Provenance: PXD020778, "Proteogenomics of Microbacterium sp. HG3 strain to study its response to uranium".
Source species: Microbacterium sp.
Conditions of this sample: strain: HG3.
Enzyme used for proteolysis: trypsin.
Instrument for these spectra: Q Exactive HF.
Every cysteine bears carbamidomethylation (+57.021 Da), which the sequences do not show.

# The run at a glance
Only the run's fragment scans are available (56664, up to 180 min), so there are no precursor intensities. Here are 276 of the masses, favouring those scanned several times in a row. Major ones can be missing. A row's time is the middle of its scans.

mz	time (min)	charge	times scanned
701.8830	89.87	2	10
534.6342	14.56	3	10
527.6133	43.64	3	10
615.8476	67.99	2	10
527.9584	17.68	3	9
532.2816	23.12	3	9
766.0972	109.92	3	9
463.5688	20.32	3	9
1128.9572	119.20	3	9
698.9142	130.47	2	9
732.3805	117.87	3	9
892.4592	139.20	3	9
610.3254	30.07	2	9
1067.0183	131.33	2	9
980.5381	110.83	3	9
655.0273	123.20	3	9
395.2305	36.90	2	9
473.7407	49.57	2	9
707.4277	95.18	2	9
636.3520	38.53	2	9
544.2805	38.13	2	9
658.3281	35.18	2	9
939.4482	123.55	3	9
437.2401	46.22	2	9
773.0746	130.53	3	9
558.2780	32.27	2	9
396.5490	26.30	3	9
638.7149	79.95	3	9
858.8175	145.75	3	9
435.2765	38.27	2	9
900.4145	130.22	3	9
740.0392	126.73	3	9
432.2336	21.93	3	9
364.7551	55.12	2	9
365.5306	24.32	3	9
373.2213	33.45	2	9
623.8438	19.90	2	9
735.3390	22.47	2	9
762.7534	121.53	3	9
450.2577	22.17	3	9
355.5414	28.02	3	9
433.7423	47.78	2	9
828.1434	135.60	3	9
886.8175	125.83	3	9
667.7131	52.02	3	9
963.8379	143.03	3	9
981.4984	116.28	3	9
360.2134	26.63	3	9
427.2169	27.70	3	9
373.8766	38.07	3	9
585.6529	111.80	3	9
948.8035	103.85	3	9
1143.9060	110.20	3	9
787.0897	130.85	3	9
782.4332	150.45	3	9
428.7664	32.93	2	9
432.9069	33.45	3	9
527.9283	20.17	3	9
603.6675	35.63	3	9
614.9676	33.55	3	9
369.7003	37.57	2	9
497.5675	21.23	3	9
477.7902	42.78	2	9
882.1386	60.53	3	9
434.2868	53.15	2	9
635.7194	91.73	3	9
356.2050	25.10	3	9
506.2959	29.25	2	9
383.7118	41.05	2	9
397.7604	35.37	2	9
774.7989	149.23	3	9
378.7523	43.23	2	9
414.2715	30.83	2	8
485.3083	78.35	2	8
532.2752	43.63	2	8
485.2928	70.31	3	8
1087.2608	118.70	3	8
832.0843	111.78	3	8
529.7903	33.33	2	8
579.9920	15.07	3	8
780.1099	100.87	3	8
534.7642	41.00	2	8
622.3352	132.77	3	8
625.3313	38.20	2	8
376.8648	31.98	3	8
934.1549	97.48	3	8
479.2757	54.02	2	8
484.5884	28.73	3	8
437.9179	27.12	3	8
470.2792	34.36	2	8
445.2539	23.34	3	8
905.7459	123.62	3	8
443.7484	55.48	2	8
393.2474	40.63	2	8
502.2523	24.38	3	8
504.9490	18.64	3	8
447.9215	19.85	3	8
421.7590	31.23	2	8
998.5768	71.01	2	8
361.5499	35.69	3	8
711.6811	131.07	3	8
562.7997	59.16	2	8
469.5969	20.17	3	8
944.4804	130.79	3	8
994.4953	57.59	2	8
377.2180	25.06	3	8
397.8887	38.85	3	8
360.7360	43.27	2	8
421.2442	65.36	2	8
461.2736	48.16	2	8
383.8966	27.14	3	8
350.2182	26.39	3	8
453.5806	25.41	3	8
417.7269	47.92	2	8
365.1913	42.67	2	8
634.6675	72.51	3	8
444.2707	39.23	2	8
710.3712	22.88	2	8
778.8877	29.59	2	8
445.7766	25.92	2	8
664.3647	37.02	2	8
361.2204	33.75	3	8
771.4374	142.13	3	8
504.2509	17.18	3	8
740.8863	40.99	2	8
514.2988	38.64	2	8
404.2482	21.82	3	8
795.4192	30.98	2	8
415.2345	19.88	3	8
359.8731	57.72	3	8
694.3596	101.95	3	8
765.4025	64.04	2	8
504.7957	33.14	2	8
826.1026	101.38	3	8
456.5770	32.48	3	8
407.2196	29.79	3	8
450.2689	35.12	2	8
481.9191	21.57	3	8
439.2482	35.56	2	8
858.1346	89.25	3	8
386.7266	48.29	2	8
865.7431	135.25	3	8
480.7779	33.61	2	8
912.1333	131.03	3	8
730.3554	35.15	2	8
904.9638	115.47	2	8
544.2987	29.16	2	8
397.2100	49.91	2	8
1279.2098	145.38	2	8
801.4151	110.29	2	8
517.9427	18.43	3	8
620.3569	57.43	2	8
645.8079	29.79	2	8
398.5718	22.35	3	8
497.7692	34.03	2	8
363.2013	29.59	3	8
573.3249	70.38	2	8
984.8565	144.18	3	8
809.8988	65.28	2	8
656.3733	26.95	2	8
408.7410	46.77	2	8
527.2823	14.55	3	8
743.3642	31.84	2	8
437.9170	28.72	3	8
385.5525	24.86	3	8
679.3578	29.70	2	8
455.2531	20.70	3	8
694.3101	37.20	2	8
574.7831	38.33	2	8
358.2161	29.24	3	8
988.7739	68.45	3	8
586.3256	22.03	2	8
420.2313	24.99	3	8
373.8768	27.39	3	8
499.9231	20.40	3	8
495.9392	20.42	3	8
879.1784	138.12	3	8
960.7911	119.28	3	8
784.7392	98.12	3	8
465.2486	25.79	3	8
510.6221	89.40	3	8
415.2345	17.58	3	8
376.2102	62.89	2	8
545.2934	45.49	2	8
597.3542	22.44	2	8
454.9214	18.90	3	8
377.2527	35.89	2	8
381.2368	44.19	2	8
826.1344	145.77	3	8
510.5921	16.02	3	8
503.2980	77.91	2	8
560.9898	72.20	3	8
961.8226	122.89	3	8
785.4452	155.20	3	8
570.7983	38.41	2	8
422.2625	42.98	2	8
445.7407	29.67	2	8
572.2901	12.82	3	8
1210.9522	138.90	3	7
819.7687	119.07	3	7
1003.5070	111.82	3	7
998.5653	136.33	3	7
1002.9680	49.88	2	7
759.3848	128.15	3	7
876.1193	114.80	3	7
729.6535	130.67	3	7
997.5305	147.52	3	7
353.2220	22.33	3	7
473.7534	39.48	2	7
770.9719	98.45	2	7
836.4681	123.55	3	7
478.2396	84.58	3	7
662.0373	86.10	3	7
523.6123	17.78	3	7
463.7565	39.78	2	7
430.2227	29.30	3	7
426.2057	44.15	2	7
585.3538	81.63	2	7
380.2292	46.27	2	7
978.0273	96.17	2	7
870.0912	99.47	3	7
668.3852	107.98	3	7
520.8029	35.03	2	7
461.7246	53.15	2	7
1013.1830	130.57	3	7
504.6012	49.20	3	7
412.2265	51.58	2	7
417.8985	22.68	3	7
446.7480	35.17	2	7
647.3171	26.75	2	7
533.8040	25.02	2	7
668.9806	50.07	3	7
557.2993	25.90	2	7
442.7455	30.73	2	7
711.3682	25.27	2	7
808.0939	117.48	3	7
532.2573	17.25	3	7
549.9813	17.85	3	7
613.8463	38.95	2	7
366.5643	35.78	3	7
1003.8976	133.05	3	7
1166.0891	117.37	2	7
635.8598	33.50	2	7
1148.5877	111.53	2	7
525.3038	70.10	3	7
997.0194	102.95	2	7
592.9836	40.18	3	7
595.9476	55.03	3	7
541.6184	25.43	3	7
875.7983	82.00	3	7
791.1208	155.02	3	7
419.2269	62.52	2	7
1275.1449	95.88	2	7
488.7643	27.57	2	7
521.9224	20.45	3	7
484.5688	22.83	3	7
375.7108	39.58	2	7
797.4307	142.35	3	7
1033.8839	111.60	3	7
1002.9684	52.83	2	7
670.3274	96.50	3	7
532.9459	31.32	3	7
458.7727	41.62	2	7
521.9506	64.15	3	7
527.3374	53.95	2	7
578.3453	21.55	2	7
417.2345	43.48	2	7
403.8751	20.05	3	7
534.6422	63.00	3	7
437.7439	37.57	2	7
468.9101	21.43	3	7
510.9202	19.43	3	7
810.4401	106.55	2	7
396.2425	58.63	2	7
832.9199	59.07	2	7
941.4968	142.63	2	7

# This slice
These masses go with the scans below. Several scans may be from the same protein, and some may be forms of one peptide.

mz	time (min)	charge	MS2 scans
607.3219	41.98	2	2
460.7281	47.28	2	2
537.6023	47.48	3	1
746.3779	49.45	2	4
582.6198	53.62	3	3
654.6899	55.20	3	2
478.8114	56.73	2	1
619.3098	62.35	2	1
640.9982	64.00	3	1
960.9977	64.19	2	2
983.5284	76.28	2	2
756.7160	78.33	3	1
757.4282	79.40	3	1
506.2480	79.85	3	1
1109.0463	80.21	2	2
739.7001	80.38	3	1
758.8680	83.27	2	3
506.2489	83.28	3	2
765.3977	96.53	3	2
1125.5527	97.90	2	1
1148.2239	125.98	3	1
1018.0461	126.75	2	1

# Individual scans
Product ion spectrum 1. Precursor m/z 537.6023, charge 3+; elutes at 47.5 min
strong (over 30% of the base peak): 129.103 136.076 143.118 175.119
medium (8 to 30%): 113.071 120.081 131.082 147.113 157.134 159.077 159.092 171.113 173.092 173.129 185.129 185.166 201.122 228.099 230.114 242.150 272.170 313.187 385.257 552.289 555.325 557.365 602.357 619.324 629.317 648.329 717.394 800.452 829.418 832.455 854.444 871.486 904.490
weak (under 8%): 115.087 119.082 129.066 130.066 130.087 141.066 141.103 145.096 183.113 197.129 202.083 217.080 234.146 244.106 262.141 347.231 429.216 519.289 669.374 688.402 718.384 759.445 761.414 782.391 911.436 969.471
First choice: GKGWVTAEYSM[Oxidation]LPR - very likely, 90%
Marked peaks:
- 136.076: immonium Y
- 175.119: y1
- 619.324: y5
- 159.092: immonium W
- 272.170: y2
- 555.325: y5-CH4SO
- 385.257: y3
- 829.418: b8
- 113.071: b3-H2O^2+
- 718.384: y6-CH4SO
- 429.216: b4
- 911.436: y7
- 782.391: y6

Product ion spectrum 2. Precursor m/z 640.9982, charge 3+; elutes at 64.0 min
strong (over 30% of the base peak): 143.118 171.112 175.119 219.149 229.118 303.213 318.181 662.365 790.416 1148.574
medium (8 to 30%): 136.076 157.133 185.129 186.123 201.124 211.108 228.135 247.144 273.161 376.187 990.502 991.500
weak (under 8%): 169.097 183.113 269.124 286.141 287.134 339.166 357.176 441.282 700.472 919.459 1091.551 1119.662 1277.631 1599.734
First choice: GLFVEVQGTAEGAPFDKR - near certain, 99%
Marked peaks:
- 303.213: y2
- 143.118: a2
- 219.149: FV-CO internal
- 171.112: b2
- 318.181: b3
- 175.119: y1
- 662.365: y5
- 229.118: VE internal
- 790.416: y7
- 1148.574: y11
- 201.124: VE-CO internal
- 247.144: FV internal
- 991.500: y9 M+1
- 376.187: FVE internal
- 228.135: VQ internal
- 211.108: VE-H2O internal
- 990.502: y9
- 919.459: y8
- 339.166: EVQ-H2O internal
- 169.097: AP internal
- 269.124: QGT-H2O internal
- 1091.551: y10
- 287.134: QGT internal
- 357.176: EVQ internal

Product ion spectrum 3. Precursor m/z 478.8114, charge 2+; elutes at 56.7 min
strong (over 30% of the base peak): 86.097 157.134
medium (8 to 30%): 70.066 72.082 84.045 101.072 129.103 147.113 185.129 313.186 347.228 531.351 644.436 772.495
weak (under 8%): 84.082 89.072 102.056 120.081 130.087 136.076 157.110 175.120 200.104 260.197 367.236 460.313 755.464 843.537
First choice: LAQLALSIK - near certain, 99%
Marked peaks:
- 86.097: immonium L/I
- 157.134: a2
- 101.072: immonium Q
- 185.129: b2
- 644.436: y6
- 84.045: immonium Q-NH3
- 313.186: b3
- 347.228: y3
- 147.113: y1
- 129.103: y1-H2O
- 531.351: y5
- 772.495: y7
- 843.537: y8
- 755.464: y7-NH3
- 84.082: immonium K-NH3
- 200.104: AQ internal
- 130.087: y1-NH3
- 460.313: y4
- 260.197: y2

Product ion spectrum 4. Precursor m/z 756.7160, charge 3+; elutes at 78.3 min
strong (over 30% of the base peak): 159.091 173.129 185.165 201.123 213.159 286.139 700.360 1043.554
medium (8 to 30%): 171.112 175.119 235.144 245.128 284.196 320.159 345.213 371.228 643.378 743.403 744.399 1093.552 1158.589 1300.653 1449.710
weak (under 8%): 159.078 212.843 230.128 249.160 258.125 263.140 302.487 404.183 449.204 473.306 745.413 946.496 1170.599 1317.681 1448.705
First choice: LGDLYAWMFDAERPEKPTK as its M+1 isotope - very likely, 90%
Marked peaks:
- 286.139: b3
- 159.091: immonium W
- 345.213: y3
- 171.112: b2
- 1300.653: y11-NH3
- 1449.710: y12 M+1
- 1317.681: y11
- 1170.599: y10
- 473.306: y4
- 449.204: GDLY internal
- 1448.705: y12

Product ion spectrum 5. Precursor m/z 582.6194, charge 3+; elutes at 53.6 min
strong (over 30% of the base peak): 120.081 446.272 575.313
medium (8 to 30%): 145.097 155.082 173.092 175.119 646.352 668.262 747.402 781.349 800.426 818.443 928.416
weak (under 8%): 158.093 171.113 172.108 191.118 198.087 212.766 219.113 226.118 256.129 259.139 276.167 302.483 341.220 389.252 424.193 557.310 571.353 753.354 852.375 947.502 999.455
First choice: GSAAHDELFATAEGITR - near certain, 99%
Marked peaks:
- 120.081: immonium F
- 446.272: y4
- 575.313: y5
- 646.352: y6
- 747.402: y7
- 781.349: b8
- 173.092: AT internal
- 175.119: y1
- 145.097: AT-CO internal
- 818.443: y8
- 668.262: b7
- 928.416: b9
- 800.426: y8-H2O
- 155.082: AT-H2O internal
- 999.455: b10
- 276.167: y2
- 259.139: y2-NH3
- 947.502: y9-H2O
- 389.252: y3
- 424.193: b5
- 753.354: a8
- 191.118: FA-CO internal
- 198.087: b3-H2O
- 557.310: y5-H2O
- 158.093: y1-NH3
- 219.113: FA internal
- 171.113: GI internal

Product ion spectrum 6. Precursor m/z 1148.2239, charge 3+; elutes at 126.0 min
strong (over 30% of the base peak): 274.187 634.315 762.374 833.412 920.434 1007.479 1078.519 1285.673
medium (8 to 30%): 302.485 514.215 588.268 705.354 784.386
First choice: QTETQPVWGLGDPTEADILAELASSAGASASDVR - very likely, 90%
Marked peaks:
- 762.374: y8
- 274.187: y2
- 1007.479: y11
- 833.412: y9
- 1078.519: y12
- 634.315: y6
- 920.434: y10
- 588.268: b5
- 705.354: y7
- 784.386: b7
- 514.215: PTEAD internal

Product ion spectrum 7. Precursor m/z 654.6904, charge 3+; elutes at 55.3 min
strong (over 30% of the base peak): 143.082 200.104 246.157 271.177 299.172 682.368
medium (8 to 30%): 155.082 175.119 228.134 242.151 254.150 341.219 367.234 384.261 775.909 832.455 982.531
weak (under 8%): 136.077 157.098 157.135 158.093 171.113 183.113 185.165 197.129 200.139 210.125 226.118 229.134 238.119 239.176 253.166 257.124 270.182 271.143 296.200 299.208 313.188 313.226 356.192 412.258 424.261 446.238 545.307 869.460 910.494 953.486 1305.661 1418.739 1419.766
First choice: AAGVLGAIGAIDRDHVAEAR - near certain, 99%
Marked peaks:
- 200.104: b3
- 271.177: a4
- 246.157: y2
- 299.172: b4
- 143.082: b2
- 682.368: y6
- 175.119: y1
- 832.455: y16^2+
- 228.134: AGV internal
- 384.261: a5
- 775.909: y15^2+
- 242.151: LGA internal
- 341.219: AGVL internal
- 270.182: GVL internal
- 313.188: AIGA internal
- 412.258: b5
- 171.113: LG internal
- 157.098: GV internal
- 545.307: y5
- 953.486: y8
- 446.238: y4
- 910.494: y18^2+
- 158.093: y1-NH3

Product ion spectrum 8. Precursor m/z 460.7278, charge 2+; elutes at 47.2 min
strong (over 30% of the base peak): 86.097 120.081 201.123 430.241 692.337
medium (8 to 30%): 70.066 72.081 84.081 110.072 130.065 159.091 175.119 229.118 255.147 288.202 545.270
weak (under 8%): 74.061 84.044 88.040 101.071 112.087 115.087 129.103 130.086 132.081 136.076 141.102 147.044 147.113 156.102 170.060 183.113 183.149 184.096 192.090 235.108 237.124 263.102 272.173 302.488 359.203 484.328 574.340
First choice: DIFDASPR - near certain, 98%
Marked peaks:
- 201.123: a2
- 86.097: immonium L/I
- 120.081: immonium F
- 692.337: y6
- 430.241: y4
- 70.066: immonium P
- 545.270: y5
- 229.118: b2
- 175.119: y1
- 255.147: y2-NH3
- 272.173: y2
- 235.108: FD-CO internal
- 88.040: a1
- 263.102: FD internal
- 359.203: y3
- 112.087: immonium R-NH3

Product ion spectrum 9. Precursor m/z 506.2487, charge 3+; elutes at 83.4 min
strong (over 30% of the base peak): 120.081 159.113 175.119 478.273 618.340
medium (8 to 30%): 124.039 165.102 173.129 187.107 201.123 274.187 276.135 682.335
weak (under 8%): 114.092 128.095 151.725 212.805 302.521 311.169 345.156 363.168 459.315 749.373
First choice: FQSLVEMGM[Oxidation]GFVR - near certain, 98%
Marked peaks:
- 120.081: immonium F
- 175.119: y1
- 478.273: y4
- 618.340: y6-CH4SO
- 173.129: SL-CO internal
- 682.335: y6
- 201.123: SL internal
- 276.135: b2
- 274.187: y2
- 345.156: b3-H2O
- 749.373: y7-CH4SO
- 363.168: b3

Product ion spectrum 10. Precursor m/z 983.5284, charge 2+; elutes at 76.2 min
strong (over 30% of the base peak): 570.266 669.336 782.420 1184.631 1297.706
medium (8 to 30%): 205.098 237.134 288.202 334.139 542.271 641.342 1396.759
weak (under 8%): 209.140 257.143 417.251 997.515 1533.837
First choice: GFEVHVLPQNVTIDEIR - near certain, 99%
Marked peaks:
- 1184.631: y10
- 1297.706: y11
- 570.266: b5
- 669.336: b6
- 782.420: b7
- 542.271: a5
- 237.134: VH internal
- 334.139: b3
- 641.342: a6
- 205.098: b2
- 288.202: y2
- 1533.837: y13
- 417.251: y3
- 209.140: VH-CO internal

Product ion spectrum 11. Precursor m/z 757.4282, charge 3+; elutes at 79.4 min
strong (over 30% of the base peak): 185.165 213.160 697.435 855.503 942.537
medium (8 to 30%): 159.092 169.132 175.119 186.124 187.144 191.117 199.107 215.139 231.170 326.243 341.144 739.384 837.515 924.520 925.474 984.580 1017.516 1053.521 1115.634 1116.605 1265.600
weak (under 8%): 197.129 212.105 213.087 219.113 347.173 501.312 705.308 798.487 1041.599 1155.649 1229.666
First choice: LVLAKPNTFMNVSGTPVAALAR - near certain, 99%
Marked peaks:
- 942.537: y10
- 185.165: a2
- 697.435: y7
- 213.160: b2
- 855.503: y9
- 175.119: y1
- 837.515: b8
- 924.520: y10-H2O
- 199.107: TP internal
- 1115.634: b10
- 984.580: b9
- 169.132: PV-CO internal
- 326.243: b3
- 1229.666: b11
- 1041.599: y11
- 501.312: y5
- 197.129: PV internal
- 1155.649: y12
- 798.487: y8
- 212.105: PN internal

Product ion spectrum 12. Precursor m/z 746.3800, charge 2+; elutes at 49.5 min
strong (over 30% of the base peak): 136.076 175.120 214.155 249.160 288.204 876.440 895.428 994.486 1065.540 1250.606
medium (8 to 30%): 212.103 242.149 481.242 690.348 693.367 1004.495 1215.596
First choice: QLGQAVSDFGQVSR - very likely, 90%
Marked peaks:
- 895.428: y8
- 1250.606: y12
- 1065.540: y10
- 214.155: a2
- 175.120: y1
- 994.486: y9
- 242.149: b2
- 693.367: y6
- 481.242: b5-NH3

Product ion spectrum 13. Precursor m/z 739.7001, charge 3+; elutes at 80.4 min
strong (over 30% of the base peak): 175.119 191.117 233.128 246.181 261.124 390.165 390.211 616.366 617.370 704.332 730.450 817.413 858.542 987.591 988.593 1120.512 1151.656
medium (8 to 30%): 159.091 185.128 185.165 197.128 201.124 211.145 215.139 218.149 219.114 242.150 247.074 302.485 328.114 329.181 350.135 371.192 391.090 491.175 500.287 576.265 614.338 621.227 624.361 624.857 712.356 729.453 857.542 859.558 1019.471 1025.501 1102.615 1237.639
First choice: ALGENTIVIDCDVLQADGGTR - very likely, 90%
Marked peaks:
- 175.119: y1
- 817.413: y8
- 704.332: y7
- 390.211: y4
- 242.150: b3
- 185.128: b2
- 371.192: b4
- 329.181: NTI internal
- 391.090: DCD internal

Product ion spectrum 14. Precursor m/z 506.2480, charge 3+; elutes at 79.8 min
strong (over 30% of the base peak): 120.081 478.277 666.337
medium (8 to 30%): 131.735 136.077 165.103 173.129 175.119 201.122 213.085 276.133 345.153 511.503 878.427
Same precursor as scan 9, but 4 min earlier. A modification may sit on another residue here, which would move the fragments between the two sites. Recurring here: scan 9's b2, y1 and y4.
First choice: FQSLVEM[Oxidation]GMGFVR - very likely, 90%
Marked peaks:
- 120.081: immonium F
- 478.277: y4
- 666.337: y6
- 175.119: y1
- 276.133: b2
- 173.129: SL-CO internal
- 201.122: SL internal
- 345.153: b3-H2O

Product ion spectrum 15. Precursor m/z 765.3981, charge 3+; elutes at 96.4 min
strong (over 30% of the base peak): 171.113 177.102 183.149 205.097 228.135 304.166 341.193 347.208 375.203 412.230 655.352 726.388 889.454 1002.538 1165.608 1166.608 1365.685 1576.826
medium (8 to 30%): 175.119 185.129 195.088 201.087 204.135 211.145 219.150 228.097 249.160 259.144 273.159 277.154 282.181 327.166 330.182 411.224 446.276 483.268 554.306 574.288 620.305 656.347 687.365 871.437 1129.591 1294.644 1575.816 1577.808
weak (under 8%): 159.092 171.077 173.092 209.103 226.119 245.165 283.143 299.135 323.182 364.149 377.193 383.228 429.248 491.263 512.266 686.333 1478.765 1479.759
First choice: AVGFVGSTPIAEYIYATAAAHGK - near certain, 99%
Marked peaks:
- 171.113: b2
- 889.454: y9
- 228.135: b3
- 347.208: a4
- 341.193: y3
- 177.102: GF-CO internal
- 183.149: PI-CO internal
- 726.388: y8
- 375.203: b4
- 304.166: VGF internal
- 1002.538: y10
- 1166.608: y11 M+1
- 1365.685: y13
- 1576.826: y15 M+1
- 655.352: y7
- 412.230: y4
- 205.097: GF internal
- 1165.608: y11
- 204.135: y2
- 211.145: PI internal
- 1575.816: y15
- 1294.644: y12
- 282.181: PIA internal
- 411.224: PIAE internal
- 554.306: y6
- 483.268: y5
- 574.288: PIAEY internal
- 201.087: AE internal
- 249.160: YI-CO internal
- 1129.591: b12
- 871.437: y9-H2O
- 277.154: YI internal
- 195.088: HG internal
- 185.129: IA internal
- 364.149: AEY internal
- 1479.759: y14 M+1
- 383.228: TPIA internal
- 323.182: y3-H2O
- 173.092: AT internal
- 1478.765: y14
- 209.103: AH internal

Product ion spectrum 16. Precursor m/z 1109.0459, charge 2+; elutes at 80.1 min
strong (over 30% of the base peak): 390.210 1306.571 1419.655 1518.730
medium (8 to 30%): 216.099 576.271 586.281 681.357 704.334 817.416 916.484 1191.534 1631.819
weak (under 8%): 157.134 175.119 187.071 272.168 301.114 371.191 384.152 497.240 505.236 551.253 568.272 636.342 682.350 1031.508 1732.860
Same neutral mass as scan 13, in a different charge state and at about the same time. Shared peaks include scan 13's b4, y1, y4, y7 and y8.
First choice: ALGENTIVIDCDVLQADGGTR - near certain, 99%
Marked peaks:
- 1518.730: y14
- 1419.655: y13
- 1306.571: y12
- 390.210: y4
- 1631.819: y15
- 1191.534: y11
- 817.416: y8
- 704.334: y7
- 916.484: y9
- 586.281: b6
- 681.357: b7-H2O
- 576.271: y6
- 216.099: NT internal
- 371.191: b4
- 568.272: b6-H2O
- 187.071: GE internal
- 1031.508: y10
- 1732.860: y16
- 682.350: b7-NH3
- 175.119: y1
- 157.134: a2
- 301.114: GEN internal
- 505.236: y5

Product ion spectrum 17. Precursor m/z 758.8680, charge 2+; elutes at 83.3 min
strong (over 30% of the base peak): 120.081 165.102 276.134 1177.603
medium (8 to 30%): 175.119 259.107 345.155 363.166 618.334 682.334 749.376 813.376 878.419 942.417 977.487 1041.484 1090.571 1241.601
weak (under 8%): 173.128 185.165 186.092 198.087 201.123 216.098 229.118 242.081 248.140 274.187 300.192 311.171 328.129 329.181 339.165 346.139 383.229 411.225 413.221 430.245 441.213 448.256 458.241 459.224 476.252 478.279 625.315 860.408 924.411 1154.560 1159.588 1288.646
Same neutral mass as scan 14, in a different charge state, but 3 min later. A modification may sit on another residue here, which would move the fragments between the two sites. The peaks in common include that scan's b2, y1 and y4.
First choice: FQSLVEMGM[Oxidation]GFVR - near certain, 99%
Marked peaks:
- 120.081: immonium F
- 276.134: b2
- 1177.603: y11-CH4SO
- 977.487: y9-CH4SO
- 878.419: y8-CH4SO
- 1241.601: y11
- 942.417: y8
- 1041.484: y9
- 345.155: b3-H2O
- 363.166: b3
- 259.107: b2-NH3
- 813.376: y7
- 749.376: y7-CH4SO
- 682.334: y6
- 175.119: y1
- 618.334: y6-CH4SO
- 1090.571: y10-CH4SO
- 201.123: SL internal
- 1154.560: y10
- 458.241: b4-H2O
- 173.128: SL-CO internal
- 478.279: y4
- 300.192: SLV internal
- 346.139: b3-NH3
- 216.098: QS internal
- 198.087: QS-H2O internal
- 229.118: VE internal
- 274.187: y2
- 329.181: QSL internal
- 476.252: b4
- 248.140: a2
- 311.171: QSL-H2O internal
- 448.256: a4
- 625.315: y5
- 459.224: b4-NH3
- 924.411: y8-H2O

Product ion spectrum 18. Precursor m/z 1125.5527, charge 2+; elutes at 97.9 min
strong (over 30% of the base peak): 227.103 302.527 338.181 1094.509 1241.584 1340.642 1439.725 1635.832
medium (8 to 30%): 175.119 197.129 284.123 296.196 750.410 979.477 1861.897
First choice: ETASPEPVVVFDNDALLDYR - near certain, 99%
Marked peaks:
- 338.181: y2
- 1635.832: y14
- 1340.642: y11
- 227.103: PE internal
- 1241.584: y10
- 1439.725: y12
- 1094.509: y9
- 1861.897: y16
- 750.410: y6
- 197.129: PV internal
- 979.477: y8
- 296.196: PVV internal
- 175.119: y1
- 284.123: b3-H2O

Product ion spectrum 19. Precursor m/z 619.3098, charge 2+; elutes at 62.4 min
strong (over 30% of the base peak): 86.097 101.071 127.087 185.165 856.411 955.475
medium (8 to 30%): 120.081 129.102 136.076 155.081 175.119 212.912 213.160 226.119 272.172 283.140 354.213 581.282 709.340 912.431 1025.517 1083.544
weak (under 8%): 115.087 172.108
First choice: GPQVFQGYWR - near certain, 99%
Marked peaks:
- 101.071: immonium Q
- 856.411: y6
- 955.475: y7
- 127.087: a2
- 709.340: y5
- 155.081: b2
- 581.282: y4
- 283.140: b3
- 175.119: y1
- 120.081: immonium F
- 1083.544: y8
- 136.076: immonium Y
- 226.119: PQ internal

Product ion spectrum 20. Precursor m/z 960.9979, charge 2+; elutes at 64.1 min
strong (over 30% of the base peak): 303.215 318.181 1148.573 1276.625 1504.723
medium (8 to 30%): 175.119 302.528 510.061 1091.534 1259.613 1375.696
The same neutral mass as scan 2, in a different charge state and at about the same time. The peaks in common include that scan's b3, y1, y2, y10 and y11.
First choice: GLFVEVQGTAEGAPFDKR - near certain, 99%
Marked peaks:
- 303.215: y2
- 1148.573: y11
- 1276.625: y12
- 318.181: b3
- 1504.723: y14
- 1375.696: y13
- 175.119: y1
- 1259.613: b13
- 1091.534: y10

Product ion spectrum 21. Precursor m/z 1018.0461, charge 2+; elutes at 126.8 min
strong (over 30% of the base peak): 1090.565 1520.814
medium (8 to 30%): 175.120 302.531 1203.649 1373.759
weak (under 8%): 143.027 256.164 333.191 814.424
First choice: TGLGWFGLLPSNAFGAIASR - very likely, 90%
Marked peaks:
- 1090.565: y11
- 1520.814: y15
- 1373.759: y14
- 1203.649: y12
- 175.120: y1
- 333.191: y3
- 814.424: b8-H2O
- 256.164: AIA internal

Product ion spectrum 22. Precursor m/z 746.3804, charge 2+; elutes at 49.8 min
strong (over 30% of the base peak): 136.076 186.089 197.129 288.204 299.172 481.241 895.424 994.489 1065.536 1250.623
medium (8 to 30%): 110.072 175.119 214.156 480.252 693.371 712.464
The same precursor as scan 12 and at about the same time. Shared peaks include scan 12's y1, y6, y8, y9, y10 and y12.
First choice: QLGQAVSDFGQVSR - near certain, 99%
Marked peaks:
- 895.424: y8
- 186.089: GQ internal
- 994.489: y9
- 299.172: b3
- 1065.536: y10
- 481.241: b5-NH3
- 1250.623: y12
- 693.371: y6
- 175.119: y1
- 214.156: a2
- 480.252: b5-H2O

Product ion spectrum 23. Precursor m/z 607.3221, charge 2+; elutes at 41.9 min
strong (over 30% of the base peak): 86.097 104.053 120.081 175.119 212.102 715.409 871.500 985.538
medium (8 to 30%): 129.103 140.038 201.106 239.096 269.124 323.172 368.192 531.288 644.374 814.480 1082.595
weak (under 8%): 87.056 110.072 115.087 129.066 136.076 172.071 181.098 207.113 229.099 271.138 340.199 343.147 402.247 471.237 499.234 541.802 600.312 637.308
First choice: MPNGVALEQVR - near certain, 99%
Marked peaks:
- 715.409: y6
- 104.053: immonium M
- 985.538: y9
- 871.500: y8
- 86.097: immonium L/I
- 175.119: y1
- 212.102: PN internal
- 201.106: a2
- 644.374: y5
- 269.124: PNG internal
- 1082.595: y10
- 814.480: y7
- 531.288: y4
- 368.192: PNGV internal
- 402.247: y3
- 471.237: a5
- 541.802: y10^2+
- 87.056: immonium N
- 172.071: NG internal
- 229.099: b2
- 343.147: b3
- 499.234: b5

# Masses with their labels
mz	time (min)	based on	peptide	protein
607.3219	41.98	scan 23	MPNGVALEQVR	Glutamate-5-semialdehyde dehydrogenase (A0ACD4BA54)
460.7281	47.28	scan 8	DIFDASPR	-
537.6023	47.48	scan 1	GKGWVTAEYSM[Oxidation]LPR	rph
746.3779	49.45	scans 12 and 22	QLGQAVSDFGQVSR	acyl-CoA oxidase (A0AAD3X0T1)
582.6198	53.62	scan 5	GSAAHDELFATAEGITR	-
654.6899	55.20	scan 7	AAGVLGAIGAIDRDHVAEAR	-
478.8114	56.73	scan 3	LAQLALSIK	-
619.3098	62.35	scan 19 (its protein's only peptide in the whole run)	GPQVFQGYWR	Long-chain-fatty-acid--CoA ligase (A0ACD4B8N6) (rests on one peptide)
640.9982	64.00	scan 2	GLFVEVQGTAEGAPFDKR	rph
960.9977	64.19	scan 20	GLFVEVQGTAEGAPFDKR	rph
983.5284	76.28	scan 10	GFEVHVLPQNVTIDEIR	-
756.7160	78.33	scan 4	LGDLYAWMFDAERPEKPTK as its M+1 isotope	-
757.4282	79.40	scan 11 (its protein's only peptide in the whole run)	LVLAKPNTFMNVSGTPVAALAR	pth (rests on one peptide)
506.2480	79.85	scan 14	FQSLVEM[Oxidation]GMGFVR	-
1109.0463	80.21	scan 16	ALGENTIVIDCDVLQADGGTR	rph
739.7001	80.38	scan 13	ALGENTIVIDCDVLQADGGTR	rph
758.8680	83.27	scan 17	FQSLVEMGM[Oxidation]GFVR	-
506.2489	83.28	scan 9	FQSLVEMGM[Oxidation]GFVR	-
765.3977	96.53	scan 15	AVGFVGSTPIAEYIYATAAAHGK	-
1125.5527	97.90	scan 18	ETASPEPVVVFDNDALLDYR	-
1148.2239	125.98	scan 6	QTETQPVWGLGDPTEADILAELASSAGASASDVR	-
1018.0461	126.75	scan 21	TGLGWFGLLPSNAFGAIASR	-

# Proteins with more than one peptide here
- Scans 1, 2, 13, 16 and 20: 3 peptides of Ribonuclease PH (rph, A0AAJ6AQ57, Microbacterium maritypicum). These scans cover residues 59-72, 110-130 and 201-218 of its 245 residues.